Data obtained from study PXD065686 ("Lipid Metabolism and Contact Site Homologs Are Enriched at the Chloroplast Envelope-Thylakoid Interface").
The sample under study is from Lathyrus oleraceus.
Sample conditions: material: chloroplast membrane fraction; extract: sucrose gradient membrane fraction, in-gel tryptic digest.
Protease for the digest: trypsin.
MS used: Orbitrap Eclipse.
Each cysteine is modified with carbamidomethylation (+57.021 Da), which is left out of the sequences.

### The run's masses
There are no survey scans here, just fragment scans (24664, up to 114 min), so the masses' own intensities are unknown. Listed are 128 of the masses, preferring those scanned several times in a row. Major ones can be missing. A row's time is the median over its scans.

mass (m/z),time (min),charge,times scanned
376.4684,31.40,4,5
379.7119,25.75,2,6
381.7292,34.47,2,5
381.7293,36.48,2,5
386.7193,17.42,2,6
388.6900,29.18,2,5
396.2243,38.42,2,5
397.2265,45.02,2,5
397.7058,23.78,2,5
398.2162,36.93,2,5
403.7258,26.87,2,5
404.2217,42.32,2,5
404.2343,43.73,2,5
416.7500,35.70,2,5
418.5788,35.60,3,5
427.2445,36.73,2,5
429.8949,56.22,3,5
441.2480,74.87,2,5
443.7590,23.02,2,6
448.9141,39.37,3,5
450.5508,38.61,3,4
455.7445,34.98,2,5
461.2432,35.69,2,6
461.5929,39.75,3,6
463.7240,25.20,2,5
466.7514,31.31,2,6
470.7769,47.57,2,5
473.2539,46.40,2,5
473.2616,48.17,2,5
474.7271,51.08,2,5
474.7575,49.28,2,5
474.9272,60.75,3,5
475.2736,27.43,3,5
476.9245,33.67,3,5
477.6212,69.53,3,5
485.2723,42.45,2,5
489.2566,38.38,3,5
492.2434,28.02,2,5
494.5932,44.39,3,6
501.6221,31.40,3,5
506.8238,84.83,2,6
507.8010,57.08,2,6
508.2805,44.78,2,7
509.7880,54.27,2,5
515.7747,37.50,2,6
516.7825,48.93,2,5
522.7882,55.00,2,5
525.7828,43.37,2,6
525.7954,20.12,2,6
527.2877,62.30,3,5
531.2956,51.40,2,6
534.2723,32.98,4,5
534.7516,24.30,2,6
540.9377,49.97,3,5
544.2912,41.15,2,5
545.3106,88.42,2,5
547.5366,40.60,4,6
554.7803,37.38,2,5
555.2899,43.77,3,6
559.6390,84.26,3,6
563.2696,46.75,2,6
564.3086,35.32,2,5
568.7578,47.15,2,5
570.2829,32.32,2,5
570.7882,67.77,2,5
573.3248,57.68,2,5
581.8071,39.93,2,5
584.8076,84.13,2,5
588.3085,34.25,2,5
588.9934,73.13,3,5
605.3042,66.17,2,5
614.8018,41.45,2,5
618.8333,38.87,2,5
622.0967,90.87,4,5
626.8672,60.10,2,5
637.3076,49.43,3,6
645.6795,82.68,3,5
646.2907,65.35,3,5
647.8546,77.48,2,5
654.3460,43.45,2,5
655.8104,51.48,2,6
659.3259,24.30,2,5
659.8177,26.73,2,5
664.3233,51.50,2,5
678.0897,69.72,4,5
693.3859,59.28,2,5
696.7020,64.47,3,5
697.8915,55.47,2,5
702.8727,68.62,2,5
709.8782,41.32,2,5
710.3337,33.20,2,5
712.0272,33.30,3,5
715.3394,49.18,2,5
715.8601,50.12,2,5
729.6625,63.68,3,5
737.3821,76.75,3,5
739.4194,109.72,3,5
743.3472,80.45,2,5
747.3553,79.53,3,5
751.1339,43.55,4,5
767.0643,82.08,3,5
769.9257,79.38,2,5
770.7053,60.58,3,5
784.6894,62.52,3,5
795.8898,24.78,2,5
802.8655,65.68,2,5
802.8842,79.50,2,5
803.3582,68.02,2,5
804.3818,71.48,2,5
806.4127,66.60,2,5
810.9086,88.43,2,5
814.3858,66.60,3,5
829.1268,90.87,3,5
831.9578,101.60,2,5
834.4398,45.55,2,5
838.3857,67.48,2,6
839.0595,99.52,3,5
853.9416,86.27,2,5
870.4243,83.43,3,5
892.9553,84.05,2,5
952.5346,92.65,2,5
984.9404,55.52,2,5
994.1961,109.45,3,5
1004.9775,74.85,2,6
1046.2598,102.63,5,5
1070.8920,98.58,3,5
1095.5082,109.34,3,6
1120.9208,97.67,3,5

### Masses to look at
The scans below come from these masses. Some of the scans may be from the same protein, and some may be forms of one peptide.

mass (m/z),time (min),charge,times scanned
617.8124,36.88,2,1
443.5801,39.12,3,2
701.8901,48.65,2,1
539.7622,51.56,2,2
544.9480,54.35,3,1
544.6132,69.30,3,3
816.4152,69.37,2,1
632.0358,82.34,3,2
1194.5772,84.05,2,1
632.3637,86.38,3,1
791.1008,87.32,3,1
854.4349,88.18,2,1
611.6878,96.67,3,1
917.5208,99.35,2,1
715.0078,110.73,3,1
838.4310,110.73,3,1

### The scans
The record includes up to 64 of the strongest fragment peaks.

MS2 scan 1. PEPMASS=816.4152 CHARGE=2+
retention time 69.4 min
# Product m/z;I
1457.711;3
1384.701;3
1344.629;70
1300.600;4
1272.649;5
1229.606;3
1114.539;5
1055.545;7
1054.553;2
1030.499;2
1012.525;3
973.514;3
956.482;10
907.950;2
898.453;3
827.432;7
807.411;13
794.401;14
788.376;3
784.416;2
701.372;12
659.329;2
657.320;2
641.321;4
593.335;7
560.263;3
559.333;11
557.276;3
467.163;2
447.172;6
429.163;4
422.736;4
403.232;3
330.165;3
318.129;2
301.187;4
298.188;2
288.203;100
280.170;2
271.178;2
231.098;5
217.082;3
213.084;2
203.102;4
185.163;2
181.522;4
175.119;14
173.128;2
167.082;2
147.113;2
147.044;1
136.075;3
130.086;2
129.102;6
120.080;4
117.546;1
Assignment: TESELVEAVDRDLR (0.99)
Protein: Protoporphyrinogen oxidase (KIW84_064321, A0A9D5A5Z7)
Peak labels:
175.119	y(1)
288.203	y(2)
403.232	y(3)
559.333	y(4)
422.736	y(7)^2+
973.514	y(8)
593.335	y(10)^2+
701.372	y(12)^2+
231.098	b(2)
318.129	b(3)
447.172	b(4)
560.263	b(5)
659.329	b(6)
788.376	b(7)
1229.606	b(11)
1344.629	b(12)
1457.711	b(13)
271.178	y(2)-17
827.432	y(7)-17
956.482	y(8)-17
1054.553	y(9)-18
1055.545	y(9)-17
1384.701	y(12)-17
213.084	b(2)-18
429.163	b(4)-18
641.321	b(6)-18
203.102	a(2)
807.411	p-18^2+
217.082	int ES
330.165	int SEL

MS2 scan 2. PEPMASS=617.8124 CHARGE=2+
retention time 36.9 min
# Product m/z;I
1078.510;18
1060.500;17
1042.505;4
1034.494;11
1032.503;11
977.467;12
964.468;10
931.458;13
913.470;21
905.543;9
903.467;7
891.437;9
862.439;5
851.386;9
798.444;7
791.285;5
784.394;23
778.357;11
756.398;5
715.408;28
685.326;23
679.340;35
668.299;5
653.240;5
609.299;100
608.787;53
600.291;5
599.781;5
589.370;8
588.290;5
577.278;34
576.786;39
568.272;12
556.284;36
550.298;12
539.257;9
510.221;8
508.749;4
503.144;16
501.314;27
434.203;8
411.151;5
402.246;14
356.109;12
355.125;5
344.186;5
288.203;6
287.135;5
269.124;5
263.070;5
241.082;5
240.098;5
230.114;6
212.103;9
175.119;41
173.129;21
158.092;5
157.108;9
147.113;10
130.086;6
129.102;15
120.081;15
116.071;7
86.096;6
Assignment: RNLGDEVFER (0.99)
Protein: Protoporphyrinogen oxidase (KIW84_064321, A0A9D5A5Z7)
Peak labels:
175.119	y(1)
550.298	y(4)
679.340	y(5)
851.386	y(7)
964.468	y(8)
1078.510	y(9)
556.284	b(5)
685.326	b(6)
784.394	b(7)
931.458	b(8)
1060.500	b(9)
157.108	y(1)-18
158.092	y(1)-17
287.135	y(2)-17
434.203	y(3)-17
539.257	b(5)-17
668.299	b(6)-17
1042.505	b(9)-18
756.398	a(7)
903.467	a(8)
1032.503	a(9)
609.299	p-17^2+
86.096	immonium L/I
120.081	immonium F
Further peaks fit a co-eluting peptide: QEDM[Oxidation]VDVNLR [z=2] - y(2) 288.203, y(3) 402.246, y(4) 501.314, y(6) 715.408, y(7) 862.439, y(8) 977.467

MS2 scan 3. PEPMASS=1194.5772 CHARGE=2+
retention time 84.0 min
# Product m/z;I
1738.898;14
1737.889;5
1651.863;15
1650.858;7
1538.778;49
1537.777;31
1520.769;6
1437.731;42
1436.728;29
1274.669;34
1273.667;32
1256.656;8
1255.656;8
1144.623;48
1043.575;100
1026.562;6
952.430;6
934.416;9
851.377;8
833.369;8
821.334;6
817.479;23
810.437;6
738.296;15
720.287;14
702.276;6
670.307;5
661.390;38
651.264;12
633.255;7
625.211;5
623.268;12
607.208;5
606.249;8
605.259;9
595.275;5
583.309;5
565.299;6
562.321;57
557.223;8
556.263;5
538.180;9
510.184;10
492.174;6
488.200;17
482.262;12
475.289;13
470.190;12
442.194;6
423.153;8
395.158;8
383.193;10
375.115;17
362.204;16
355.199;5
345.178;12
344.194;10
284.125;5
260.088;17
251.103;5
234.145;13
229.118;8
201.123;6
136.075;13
Assignment: LDSGDYSLTYETPEGVVSLQSK (0.99)
Protein: Protoporphyrinogen oxidase (KIW84_064321, A0A9D5A5Z7)
Peak labels:
234.145	y(2)
362.204	y(3)
475.289	y(4)
562.321	y(5)
661.390	y(6)
817.479	y(8)
1043.575	y(10)
1144.623	y(11)
1273.667	y(12)
1436.728	y(13)
1537.777	y(14)
1650.858	y(15)
1737.889	y(16)
229.118	b(2)
488.200	b(5)
651.264	b(6)
738.296	b(7)
851.377	b(8)
952.430	b(9)
344.194	y(3)-18
345.178	y(3)-17
1255.656	y(12)-18
470.190	b(5)-18
633.255	b(6)-18
720.287	b(7)-18
833.369	b(8)-18
934.416	b(9)-18
201.123	a(2)
623.268	a(6)
251.103	int YS
260.088	int DSG
284.125	int PEG
375.115	int DSGD
383.193	int PEGV
423.153	int SGDY
482.262	int PEGVV
136.075	immonium Y
1256.656	y(12)-18 M+1
1274.669	y(12) M+1
1437.731	y(13) M+1
1538.778	y(14) M+1

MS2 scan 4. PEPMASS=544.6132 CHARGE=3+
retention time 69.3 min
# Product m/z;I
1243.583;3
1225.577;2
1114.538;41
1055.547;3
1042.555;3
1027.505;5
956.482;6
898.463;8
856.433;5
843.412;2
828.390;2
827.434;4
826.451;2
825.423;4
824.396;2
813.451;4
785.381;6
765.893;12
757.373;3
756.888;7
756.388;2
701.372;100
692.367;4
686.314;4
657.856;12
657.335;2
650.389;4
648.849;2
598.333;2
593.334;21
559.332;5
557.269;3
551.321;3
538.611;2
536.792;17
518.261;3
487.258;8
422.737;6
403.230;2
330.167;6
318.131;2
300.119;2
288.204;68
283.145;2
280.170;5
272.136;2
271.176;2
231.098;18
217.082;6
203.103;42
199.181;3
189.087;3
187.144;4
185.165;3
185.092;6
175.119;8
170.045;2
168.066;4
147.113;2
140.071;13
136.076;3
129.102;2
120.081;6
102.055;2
The same neutral mass as scan 1, at another charge and at about the same time. Recurring here: scan 1's b(3), y(1), y(2), y(3), y(4), y(7)^2+, y(10)^2+ and y(12)^2+.
Assignment: TESELVEAVDRDLR (0.99)
Protein: Protoporphyrinogen oxidase (KIW84_064321, A0A9D5A5Z7)
Peak labels:
175.119	y(1)
288.204	y(2)
403.230	y(3)
559.332	y(4)
280.170	y(4)^2+
422.737	y(7)^2+
487.258	y(8)^2+
536.792	y(9)^2+
593.334	y(10)^2+
657.856	y(11)^2+
701.372	y(12)^2+
765.893	y(13)^2+
231.098	b(2)
318.131	b(3)
271.176	y(2)-17
657.335	y(5)-17
826.451	y(7)-18
827.434	y(7)-17
956.482	y(8)-17
1055.547	y(9)-17
648.849	y(11)-18^2+
692.367	y(12)-18^2+
756.888	y(13)-18^2+
757.373	y(13)-17^2+
300.119	b(3)-18
203.103	a(2)
538.611	p-18^3+
189.087	int ES-28
217.082	int ES
272.136	int DR
330.167	int SEL
102.055	immonium E

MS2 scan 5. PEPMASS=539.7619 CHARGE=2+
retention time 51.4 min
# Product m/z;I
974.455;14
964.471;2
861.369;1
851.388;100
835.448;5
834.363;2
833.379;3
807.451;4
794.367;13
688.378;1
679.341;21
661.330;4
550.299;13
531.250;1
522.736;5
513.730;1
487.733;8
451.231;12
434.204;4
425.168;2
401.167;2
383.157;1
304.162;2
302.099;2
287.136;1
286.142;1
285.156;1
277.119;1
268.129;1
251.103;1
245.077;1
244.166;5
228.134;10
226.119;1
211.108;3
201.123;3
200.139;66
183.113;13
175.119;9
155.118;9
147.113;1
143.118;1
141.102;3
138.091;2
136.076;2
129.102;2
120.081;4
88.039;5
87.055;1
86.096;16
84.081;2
Relative to scan 2, the neutral mass is about 156.10 Da lighter. The peaks in common include that scan's y(1), y(4), y(5), y(7) and y(8).
Assignment: NLGDEVFER (0.99)
Protein: Protoporphyrinogen oxidase (KIW84_064321, A0A9D5A5Z7)
Peak labels:
175.119	y(1)
304.162	y(2)
451.231	y(3)
550.299	y(4)
679.341	y(5)
794.367	y(6)
851.388	y(7)
964.471	y(8)
228.134	b(2)
285.156	b(3)
287.136	y(2)-17
434.204	y(3)-17
661.330	y(5)-18
833.379	y(7)-18
834.363	y(7)-17
211.108	b(2)-17
268.129	b(3)-17
383.157	b(4)-17
87.055	a(1)
200.139	a(2)
531.250	p-17^2+
245.077	int DE
277.119	int FE
286.142	int LGD
302.099	int GDE
401.167	int GDEV
86.096	immonium L/I
88.039	immonium D
120.081	immonium F

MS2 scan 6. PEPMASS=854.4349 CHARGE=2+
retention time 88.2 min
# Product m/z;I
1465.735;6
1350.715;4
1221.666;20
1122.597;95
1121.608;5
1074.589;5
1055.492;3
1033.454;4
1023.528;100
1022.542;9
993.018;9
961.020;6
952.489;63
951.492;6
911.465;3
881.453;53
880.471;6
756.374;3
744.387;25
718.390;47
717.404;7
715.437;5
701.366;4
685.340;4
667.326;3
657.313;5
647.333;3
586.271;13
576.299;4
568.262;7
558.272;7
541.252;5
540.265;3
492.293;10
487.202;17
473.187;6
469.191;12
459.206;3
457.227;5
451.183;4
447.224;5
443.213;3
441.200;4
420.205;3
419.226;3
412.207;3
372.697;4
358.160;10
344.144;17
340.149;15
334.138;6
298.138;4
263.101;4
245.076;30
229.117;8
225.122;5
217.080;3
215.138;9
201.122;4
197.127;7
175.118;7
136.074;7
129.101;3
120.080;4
Assignment: not identified
Some peaks fit a peptide that may have been co-isolated: ELDEVVAAYPQAFVR [z=2] - y(1) 175.118, b(3) 358.160, b(4) 487.202, y(4) 492.293, b(5) 586.271, b(6) 685.340, y(6) 717.404, b(7) 756.374, y(7) 880.471, y(9) 1022.542, y(10) 1121.608

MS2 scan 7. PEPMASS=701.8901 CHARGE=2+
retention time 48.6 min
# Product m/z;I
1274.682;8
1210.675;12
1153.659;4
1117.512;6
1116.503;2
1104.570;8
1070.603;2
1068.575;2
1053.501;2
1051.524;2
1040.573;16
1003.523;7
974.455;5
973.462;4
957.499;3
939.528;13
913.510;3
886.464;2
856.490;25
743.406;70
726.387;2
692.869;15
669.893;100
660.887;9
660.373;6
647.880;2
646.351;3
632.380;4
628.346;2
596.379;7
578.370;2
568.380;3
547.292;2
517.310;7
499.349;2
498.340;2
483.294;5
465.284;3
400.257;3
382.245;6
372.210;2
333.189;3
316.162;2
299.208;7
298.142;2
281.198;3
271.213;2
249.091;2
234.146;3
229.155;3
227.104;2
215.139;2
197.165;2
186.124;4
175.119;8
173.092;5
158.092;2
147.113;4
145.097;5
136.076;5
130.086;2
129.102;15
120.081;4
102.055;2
Assignment: KGLTM[Oxidation]LPEAISAR (0.99)
Protein: Protoporphyrinogen oxidase (KIW84_064321, A0A9D5A5Z7)
Peak labels:
175.119	y(1)
333.189	y(3)
517.310	y(5)
646.351	y(6)
743.406	y(7)
372.210	y(7)^2+
856.490	y(8)
1003.523	y(9)
1104.570	y(10)
1274.682	y(12)
186.124	b(2)
299.208	b(3)
400.257	b(4)
547.292	b(5)
660.373	b(6)
886.464	b(8)
957.499	b(9)
1070.603	b(10)
158.092	y(1)-17
316.162	y(3)-17
628.346	y(6)-18
726.387	y(7)-17
939.528	y(9)-64
1040.573	y(10)-64
1153.659	y(11)-64
1210.675	y(12)-64
281.198	b(3)-18
382.245	b(4)-18
483.294	b(5)-64
596.379	b(6)-64
271.213	a(3)
632.380	a(6)
669.893	p-64^2+
298.142	int PEA
102.055	immonium E

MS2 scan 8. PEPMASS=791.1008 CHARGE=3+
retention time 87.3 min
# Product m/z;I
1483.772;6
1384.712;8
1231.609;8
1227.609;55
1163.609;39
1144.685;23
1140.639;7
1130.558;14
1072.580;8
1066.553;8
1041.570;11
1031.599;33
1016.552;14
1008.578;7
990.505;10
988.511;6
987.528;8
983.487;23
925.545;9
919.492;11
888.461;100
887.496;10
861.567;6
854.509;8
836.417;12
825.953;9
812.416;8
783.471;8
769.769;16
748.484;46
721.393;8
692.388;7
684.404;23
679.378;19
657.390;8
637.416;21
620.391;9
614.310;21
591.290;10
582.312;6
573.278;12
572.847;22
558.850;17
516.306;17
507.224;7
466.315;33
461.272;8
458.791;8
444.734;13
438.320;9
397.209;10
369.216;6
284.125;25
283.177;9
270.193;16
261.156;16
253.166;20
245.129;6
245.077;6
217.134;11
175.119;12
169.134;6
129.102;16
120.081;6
Assignment: LRPVPGKPADLPFFDLM[Oxidation]SIGGK (0.99)
Protein: Protoporphyrinogen oxidase (KIW84_064321, A0A9D5A5Z7)
Peak labels:
261.156	y(3)
461.272	y(5)
721.393	y(7)
836.417	y(8)
983.487	y(9)
1130.558	y(10)
1227.609	y(11)
614.310	y(11)^2+
812.416	y(15)^2+
270.193	b(2)
466.315	b(4)
620.391	b(6)
748.484	b(7)
458.791	b(9)^2+
1031.599	b(10)
516.306	b(10)^2+
1144.685	b(11)
572.847	b(11)^2+
825.953	b(15)^2+
129.102	y(1)-18
657.390	y(7)-64
919.492	y(9)-64
1066.553	y(10)-64
1163.609	y(11)-64
582.312	y(11)-64^2+
253.166	b(2)-17
175.119	b(3)-18^2+
438.320	a(4)
769.769	p-64^3+
217.134	int PF-28
245.129	int PF
283.177	int PGK
284.125	int PAD
397.209	int PADL
507.224	int PFFD
120.081	immonium F
Further peaks fit a co-eluting peptide: GTKGDATVLM[Oxidation]PTLM[Oxidation]AAVPAILDR [z=3] - y(6) 684.404, y(7) 783.471, y(8) 854.509, y(9) 925.545, y(10) 1072.580

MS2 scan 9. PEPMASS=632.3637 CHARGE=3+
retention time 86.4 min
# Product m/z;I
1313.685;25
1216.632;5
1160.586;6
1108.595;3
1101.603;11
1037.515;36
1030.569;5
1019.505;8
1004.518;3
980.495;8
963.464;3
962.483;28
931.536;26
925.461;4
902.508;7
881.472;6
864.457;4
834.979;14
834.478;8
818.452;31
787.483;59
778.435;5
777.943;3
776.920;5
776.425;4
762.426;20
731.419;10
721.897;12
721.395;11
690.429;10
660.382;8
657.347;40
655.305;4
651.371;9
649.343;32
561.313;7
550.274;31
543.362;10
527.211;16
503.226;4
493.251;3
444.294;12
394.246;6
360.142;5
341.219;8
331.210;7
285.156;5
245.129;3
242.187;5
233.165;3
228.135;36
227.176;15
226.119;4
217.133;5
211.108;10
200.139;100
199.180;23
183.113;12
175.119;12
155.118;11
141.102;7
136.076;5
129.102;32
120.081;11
Assignment: NILLKPN[Deamidated]AQDPFVLGVR (0.98)
Protein: Protoporphyrinogen oxidase (KIW84_064321, A0A9D5A5Z7)
Peak labels:
175.119	y(1)
331.210	y(3)
444.294	y(4)
543.362	y(5)
690.429	y(6)
787.483	y(7)
394.246	y(7)^2+
902.508	y(8)
1030.569	y(9)
1101.603	y(10)
1216.632	y(11)
1313.685	y(12)
657.347	y(12)^2+
721.395	y(13)^2+
777.943	y(14)^2+
834.478	y(15)^2+
228.135	b(2)
341.219	b(3)
1108.595	b(10)
211.108	b(2)-17
200.139	a(2)
199.180	int IL-28
217.133	int PF-28
227.176	int IL
242.187	int LK
245.129	int PF
527.211	int PN[Deamidated]AQD
120.081	immonium F
721.897	y(13)^2+ M+1
834.979	y(15)^2+ M+1

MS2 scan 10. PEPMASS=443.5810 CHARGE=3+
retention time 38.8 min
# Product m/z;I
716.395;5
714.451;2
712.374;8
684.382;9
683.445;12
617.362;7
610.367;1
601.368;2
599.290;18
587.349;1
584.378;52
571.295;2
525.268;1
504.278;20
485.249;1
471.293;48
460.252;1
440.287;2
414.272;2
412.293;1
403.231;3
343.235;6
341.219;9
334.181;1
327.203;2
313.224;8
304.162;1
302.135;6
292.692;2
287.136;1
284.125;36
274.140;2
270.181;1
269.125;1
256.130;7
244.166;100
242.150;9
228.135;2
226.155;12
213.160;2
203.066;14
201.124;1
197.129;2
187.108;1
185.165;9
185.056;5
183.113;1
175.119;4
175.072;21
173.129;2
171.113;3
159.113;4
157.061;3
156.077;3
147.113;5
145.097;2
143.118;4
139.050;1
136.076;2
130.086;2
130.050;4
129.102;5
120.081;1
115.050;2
Assignment: DRVGGNIITVER (0.90)
Protein: Protoporphyrinogen oxidase (KIW84_064321, A0A9D5A5Z7)
Peak labels:
175.119	y(1)
304.162	y(2)
403.231	y(3)
504.278	y(4)
617.362	y(5)
485.249	b(5)
599.290	b(6)
712.374	b(7)
287.136	y(2)-17
571.295	a(6)
684.382	a(7)
Further peaks fit a co-eluting peptide: DSVIGAVPK [z=2] - y(1) 147.113, b(2) 203.066, y(2) 244.166, b(3) 302.135, y(3) 343.235, y(4) 414.272, y(5) 471.293, y(6) 584.378, y(7) 683.445

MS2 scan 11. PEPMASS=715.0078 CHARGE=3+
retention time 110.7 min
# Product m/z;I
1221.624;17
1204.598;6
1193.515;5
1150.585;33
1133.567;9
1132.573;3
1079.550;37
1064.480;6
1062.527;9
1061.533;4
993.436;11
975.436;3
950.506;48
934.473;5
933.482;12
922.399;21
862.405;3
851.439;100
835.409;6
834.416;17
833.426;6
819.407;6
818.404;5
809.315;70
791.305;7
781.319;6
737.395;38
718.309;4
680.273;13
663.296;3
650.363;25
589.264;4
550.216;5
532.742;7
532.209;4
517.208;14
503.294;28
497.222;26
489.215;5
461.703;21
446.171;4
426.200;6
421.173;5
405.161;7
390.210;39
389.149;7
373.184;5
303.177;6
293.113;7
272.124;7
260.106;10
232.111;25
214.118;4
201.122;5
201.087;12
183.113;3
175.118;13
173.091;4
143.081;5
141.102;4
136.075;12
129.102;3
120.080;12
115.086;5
Assignment: CVEGAYEIAAEVNSFISQR (0.99)
Protein: Protoporphyrinogen oxidase (KIW84_064321, A0A9D5A5Z7)
Peak labels:
175.118	y(1)
303.177	y(2)
390.210	y(3)
503.294	y(4)
650.363	y(5)
737.395	y(6)
851.439	y(7)
950.506	y(8)
1079.550	y(9)
1150.585	y(10)
1221.624	y(11)
260.106	b(2)
389.149	b(3)
446.171	b(4)
517.208	b(5)
680.273	b(6)
809.315	b(7)
922.399	b(8)
993.436	b(9)
1064.480	b(10)
1193.515	b(11)
373.184	y(3)-17
833.426	y(7)-18
834.416	y(7)-17
933.482	y(8)-17
1061.533	y(9)-18
1062.527	y(9)-17
1132.573	y(10)-18
1133.567	y(10)-17
1204.598	y(11)-17
791.305	b(7)-18
232.111	a(2)
489.215	a(5)
781.319	a(7)
115.086	int AA-28
143.081	int AA
173.091	int AE-28
183.113	int IS-18
201.087	int AE
201.122	int IS
214.118	int VN
272.124	int AAE
293.113	int YE
421.173	int EGAY
120.080	immonium F
136.075	immonium Y

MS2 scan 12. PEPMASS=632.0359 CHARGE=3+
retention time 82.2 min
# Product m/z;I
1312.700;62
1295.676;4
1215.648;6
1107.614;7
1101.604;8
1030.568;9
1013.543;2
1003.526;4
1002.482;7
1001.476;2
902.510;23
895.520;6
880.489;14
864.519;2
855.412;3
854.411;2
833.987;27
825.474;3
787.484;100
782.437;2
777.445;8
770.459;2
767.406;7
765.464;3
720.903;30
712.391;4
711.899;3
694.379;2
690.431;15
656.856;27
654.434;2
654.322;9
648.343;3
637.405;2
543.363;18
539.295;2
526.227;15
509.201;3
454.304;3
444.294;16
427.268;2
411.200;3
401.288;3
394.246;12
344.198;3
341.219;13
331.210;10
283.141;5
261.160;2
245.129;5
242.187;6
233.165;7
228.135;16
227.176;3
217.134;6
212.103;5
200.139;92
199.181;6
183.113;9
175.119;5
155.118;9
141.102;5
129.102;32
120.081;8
Relative to scan 9, this peptide measures about 0.98 Da lighter. Recurring here: scan 9's y(4), y(5), y(6), y(7), y(7)^2+, y(8), y(9) and y(10). Moved by the same mass, divided by the ion's charge: that scan's b(10) to 1107.614, y(11) to 1215.648, y(12) to 1312.700, y(12)^2+ to 656.856, y(13)^2+ to 720.903.
Assignment: NILLKPNAQDPFVLGVR (0.99)
Protein: Protoporphyrinogen oxidase (KIW84_064321, A0A9D5A5Z7)
Peak labels:
175.119	y(1)
331.210	y(3)
444.294	y(4)
543.363	y(5)
690.431	y(6)
787.484	y(7)
394.246	y(7)^2+
902.510	y(8)
1030.568	y(9)
1101.604	y(10)
1215.648	y(11)
1312.700	y(12)
656.856	y(12)^2+
720.903	y(13)^2+
777.445	y(14)^2+
833.987	y(15)^2+
228.135	b(2)
341.219	b(3)
454.304	b(4)
1107.614	b(10)
427.268	y(4)-17
770.459	y(7)-17
1013.543	y(9)-17
1295.676	y(12)-17
648.343	y(12)-17^2+
711.899	y(13)-18^2+
712.391	y(13)-17^2+
825.474	y(15)-17^2+
200.139	a(2)
199.181	int IL-28
212.103	int PN
217.134	int PF-28
227.176	int IL
242.187	int LK
245.129	int PF
283.141	int PNA
344.198	int PFV
411.200	int PNAQ
526.227	int PNAQD
120.081	immonium F

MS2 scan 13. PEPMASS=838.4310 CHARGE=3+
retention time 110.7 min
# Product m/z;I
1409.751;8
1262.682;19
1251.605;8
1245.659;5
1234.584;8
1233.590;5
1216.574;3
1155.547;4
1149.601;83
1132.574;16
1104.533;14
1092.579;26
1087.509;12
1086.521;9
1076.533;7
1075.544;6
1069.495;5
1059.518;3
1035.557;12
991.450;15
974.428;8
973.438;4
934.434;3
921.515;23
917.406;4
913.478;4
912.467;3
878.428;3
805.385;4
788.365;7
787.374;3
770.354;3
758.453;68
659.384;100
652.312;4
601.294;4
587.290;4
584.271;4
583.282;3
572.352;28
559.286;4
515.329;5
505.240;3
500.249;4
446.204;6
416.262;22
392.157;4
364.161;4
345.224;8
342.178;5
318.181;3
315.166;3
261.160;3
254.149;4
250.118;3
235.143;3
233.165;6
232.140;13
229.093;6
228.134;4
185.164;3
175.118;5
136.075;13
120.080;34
Assignment: ASLNNTGFEGLFLGGNYVSGVALGR (0.99)
Protein: Protoporphyrinogen oxidase (KIW84_064321, A0A9D5A5Z7)
Peak labels:
175.118	y(1)
232.140	y(2)
345.224	y(3)
416.262	y(4)
515.329	y(5)
572.352	y(6)
659.384	y(7)
758.453	y(8)
921.515	y(9)
1035.557	y(10)
1092.579	y(11)
1149.601	y(12)
1262.682	y(13)
1409.751	y(14)
500.249	b(5)
601.294	b(6)
805.385	b(8)
934.434	b(9)
991.450	b(10)
1104.533	b(11)
1251.605	b(12)
1075.544	y(11)-17
1132.574	y(12)-17
1245.659	y(13)-17
254.149	b(3)-18
583.282	b(6)-18
584.271	b(6)-17
787.374	b(8)-18
917.406	b(9)-17
973.438	b(10)-18
974.428	b(10)-17
1086.521	b(11)-18
1087.509	b(11)-17
1233.590	b(12)-18
1234.584	b(12)-17
1076.533	a(11)
228.134	int LN
229.093	int NN
233.165	int LF-28
261.160	int LF
315.166	int SLN
318.181	int GLF
342.178	int LNN
392.157	int GGNY
120.080	immonium F
136.075	immonium Y

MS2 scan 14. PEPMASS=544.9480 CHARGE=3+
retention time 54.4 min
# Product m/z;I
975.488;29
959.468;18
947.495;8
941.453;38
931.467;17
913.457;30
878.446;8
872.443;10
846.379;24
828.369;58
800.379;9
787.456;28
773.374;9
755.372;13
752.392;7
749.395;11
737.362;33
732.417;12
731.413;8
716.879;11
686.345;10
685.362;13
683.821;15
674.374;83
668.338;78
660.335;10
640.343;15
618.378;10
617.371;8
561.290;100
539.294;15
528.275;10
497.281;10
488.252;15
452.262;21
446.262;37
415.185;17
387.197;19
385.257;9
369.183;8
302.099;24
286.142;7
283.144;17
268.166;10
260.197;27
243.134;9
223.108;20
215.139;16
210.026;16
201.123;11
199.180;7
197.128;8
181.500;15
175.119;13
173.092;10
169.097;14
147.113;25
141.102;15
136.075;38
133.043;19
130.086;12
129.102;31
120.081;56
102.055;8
Assignment: EAIRSECLIDGELK (0.99)
Protein: Protoporphyrinogen oxidase (KIW84_064321, A0A9D5A5Z7)
Peak labels:
147.113	y(1)
260.197	y(2)
446.262	y(4)
561.290	y(5)
674.374	y(6)
787.456	y(7)
947.495	y(8)
660.335	y(11)^2+
716.879	y(12)^2+
752.392	y(13)^2+
686.345	b(6)
846.379	b(7)
959.468	b(8)
129.102	y(1)-18
130.086	y(1)-17
452.262	b(4)-18
539.294	b(5)-18
668.338	b(6)-18
828.369	b(7)-18
415.185	b(7)-17^2+
941.453	b(8)-18
102.055	a(1)
173.092	a(2)
931.467	a(8)
215.139	int EL-28
243.134	int EL
286.142	int IDG
302.099	int DGE
133.043	immonium C(cam)

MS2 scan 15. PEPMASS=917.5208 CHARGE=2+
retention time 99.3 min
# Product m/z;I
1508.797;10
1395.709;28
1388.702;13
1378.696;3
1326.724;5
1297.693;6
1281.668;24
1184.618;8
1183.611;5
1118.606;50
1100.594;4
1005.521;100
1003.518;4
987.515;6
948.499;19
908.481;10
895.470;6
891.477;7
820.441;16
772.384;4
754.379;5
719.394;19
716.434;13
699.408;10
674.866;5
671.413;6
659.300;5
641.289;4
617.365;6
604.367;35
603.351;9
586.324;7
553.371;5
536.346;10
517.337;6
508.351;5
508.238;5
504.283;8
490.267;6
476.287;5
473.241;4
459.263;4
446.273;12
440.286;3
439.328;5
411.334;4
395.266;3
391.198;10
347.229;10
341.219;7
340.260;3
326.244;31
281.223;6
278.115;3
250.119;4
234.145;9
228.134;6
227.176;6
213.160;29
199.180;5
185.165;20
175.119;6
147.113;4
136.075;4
Assignment: VLLLNYIGGATN[Deamidated]SGILSK (0.99)
Protein: Protoporphyrinogen oxidase (KIW84_064321, A0A9D5A5Z7)
Peak labels:
147.113	y(1)
234.145	y(2)
347.229	y(3)
517.337	y(5)
604.367	y(6)
719.394	y(7)
820.441	y(8)
891.477	y(9)
948.499	y(10)
1005.521	y(11)
1118.606	y(12)
1281.668	y(13)
1395.709	y(14)
1508.797	y(15)
213.160	b(2)
326.244	b(3)
439.328	b(4)
553.371	b(5)
716.434	b(6)
987.515	y(11)-18
1100.594	y(12)-18
1378.696	y(14)-17
536.346	b(5)-17
699.408	b(6)-17
185.165	a(2)
411.334	a(4)
199.180	int LL-28
227.176	int LL
228.134	int LN
250.119	int NY-28
278.115	int NY
340.260	int LLL
341.219	int LLN
391.198	int LNY
504.283	int LLNY
136.075	immonium Y

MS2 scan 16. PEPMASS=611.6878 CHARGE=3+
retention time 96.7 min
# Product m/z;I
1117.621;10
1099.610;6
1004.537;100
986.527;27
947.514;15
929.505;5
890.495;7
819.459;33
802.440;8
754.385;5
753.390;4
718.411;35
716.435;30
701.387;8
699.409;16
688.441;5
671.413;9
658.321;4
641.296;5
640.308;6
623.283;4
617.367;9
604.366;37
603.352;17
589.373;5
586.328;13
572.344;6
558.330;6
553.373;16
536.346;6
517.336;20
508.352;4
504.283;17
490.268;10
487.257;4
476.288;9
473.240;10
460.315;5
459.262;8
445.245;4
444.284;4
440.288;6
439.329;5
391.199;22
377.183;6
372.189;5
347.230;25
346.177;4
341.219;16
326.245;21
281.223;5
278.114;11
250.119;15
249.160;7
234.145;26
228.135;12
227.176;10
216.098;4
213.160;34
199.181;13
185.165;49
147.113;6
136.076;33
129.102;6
Against scan 15, the neutral mass is about 0.99 Da lighter. Shared peaks include scan 15's b(4), b(5), b(6), y(1), y(2), y(3), y(5) and y(6). Moved by the same mass: that scan's y(7) to 718.411, y(8) to 819.459, y(9) to 890.495, y(10) to 947.514, y(11) to 1004.537.
Assignment: VLLLNYIGGATNSGILSK (0.99)
Protein: Protoporphyrinogen oxidase (KIW84_064321, A0A9D5A5Z7)
Peak labels:
147.113	y(1)
234.145	y(2)
347.230	y(3)
460.315	y(4)
517.336	y(5)
604.366	y(6)
718.411	y(7)
819.459	y(8)
890.495	y(9)
947.514	y(10)
1004.537	y(11)
1117.621	y(12)
213.160	b(2)
326.245	b(3)
439.329	b(4)
553.373	b(5)
716.435	b(6)
129.102	y(1)-18
701.387	y(7)-17
802.440	y(8)-17
929.505	y(10)-18
986.527	y(11)-18
1099.610	y(12)-18
536.346	b(5)-17
699.409	b(6)-17
185.165	a(2)
688.441	a(6)
199.181	int LL-28
216.098	int TN
227.176	int LL
228.135	int LN
250.119	int NY-28
278.114	int NY
341.219	int LLN
372.189	int NSGI
391.199	int LNY
504.283	int LLNY
136.076	immonium Y

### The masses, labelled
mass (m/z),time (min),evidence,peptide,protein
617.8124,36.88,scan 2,RNLGDEVFER,Protoporphyrinogen oxidase (A0A9D5A5Z7)
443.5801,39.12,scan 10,DRVGGNIITVER,Protoporphyrinogen oxidase (A0A9D5A5Z7)
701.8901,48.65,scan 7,KGLTM[Oxidation]LPEAISAR,Protoporphyrinogen oxidase (A0A9D5A5Z7)
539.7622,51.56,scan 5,NLGDEVFER,Protoporphyrinogen oxidase (A0A9D5A5Z7)
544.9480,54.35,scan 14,EAIRSECLIDGELK,Protoporphyrinogen oxidase (A0A9D5A5Z7)
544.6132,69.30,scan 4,TESELVEAVDRDLR,Protoporphyrinogen oxidase (A0A9D5A5Z7)
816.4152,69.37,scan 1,TESELVEAVDRDLR,Protoporphyrinogen oxidase (A0A9D5A5Z7)
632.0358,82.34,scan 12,NILLKPNAQDPFVLGVR,Protoporphyrinogen oxidase (A0A9D5A5Z7)
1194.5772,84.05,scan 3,LDSGDYSLTYETPEGVVSLQSK,Protoporphyrinogen oxidase (A0A9D5A5Z7)
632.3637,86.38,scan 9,NILLKPN[Deamidated]AQDPFVLGVR,Protoporphyrinogen oxidase (A0A9D5A5Z7)
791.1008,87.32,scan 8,LRPVPGKPADLPFFDLM[Oxidation]SIGGK,Protoporphyrinogen oxidase (A0A9D5A5Z7)
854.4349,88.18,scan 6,no label,-
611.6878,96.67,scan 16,VLLLNYIGGATNSGILSK,Protoporphyrinogen oxidase (A0A9D5A5Z7)
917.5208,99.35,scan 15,VLLLNYIGGATN[Deamidated]SGILSK,Protoporphyrinogen oxidase (A0A9D5A5Z7)
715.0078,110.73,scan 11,CVEGAYEIAAEVNSFISQR,Protoporphyrinogen oxidase (A0A9D5A5Z7)
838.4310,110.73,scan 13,ASLNNTGFEGLFLGGNYVSGVALGR,Protoporphyrinogen oxidase (A0A9D5A5Z7)

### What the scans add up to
- Scans 1, 2, 3, 4, 5, 7, 8, 9, 10, 11, 12, 13, 14, 15 and 16: 12 peptides of Protoporphyrinogen oxidase (KIW84_064321, A0A9D5A5Z7). These scans cover residues 101-112, 160-181, 208-217, 289-301, 318-339, 383-396, 429-477 and 499-542 of its 550 residues.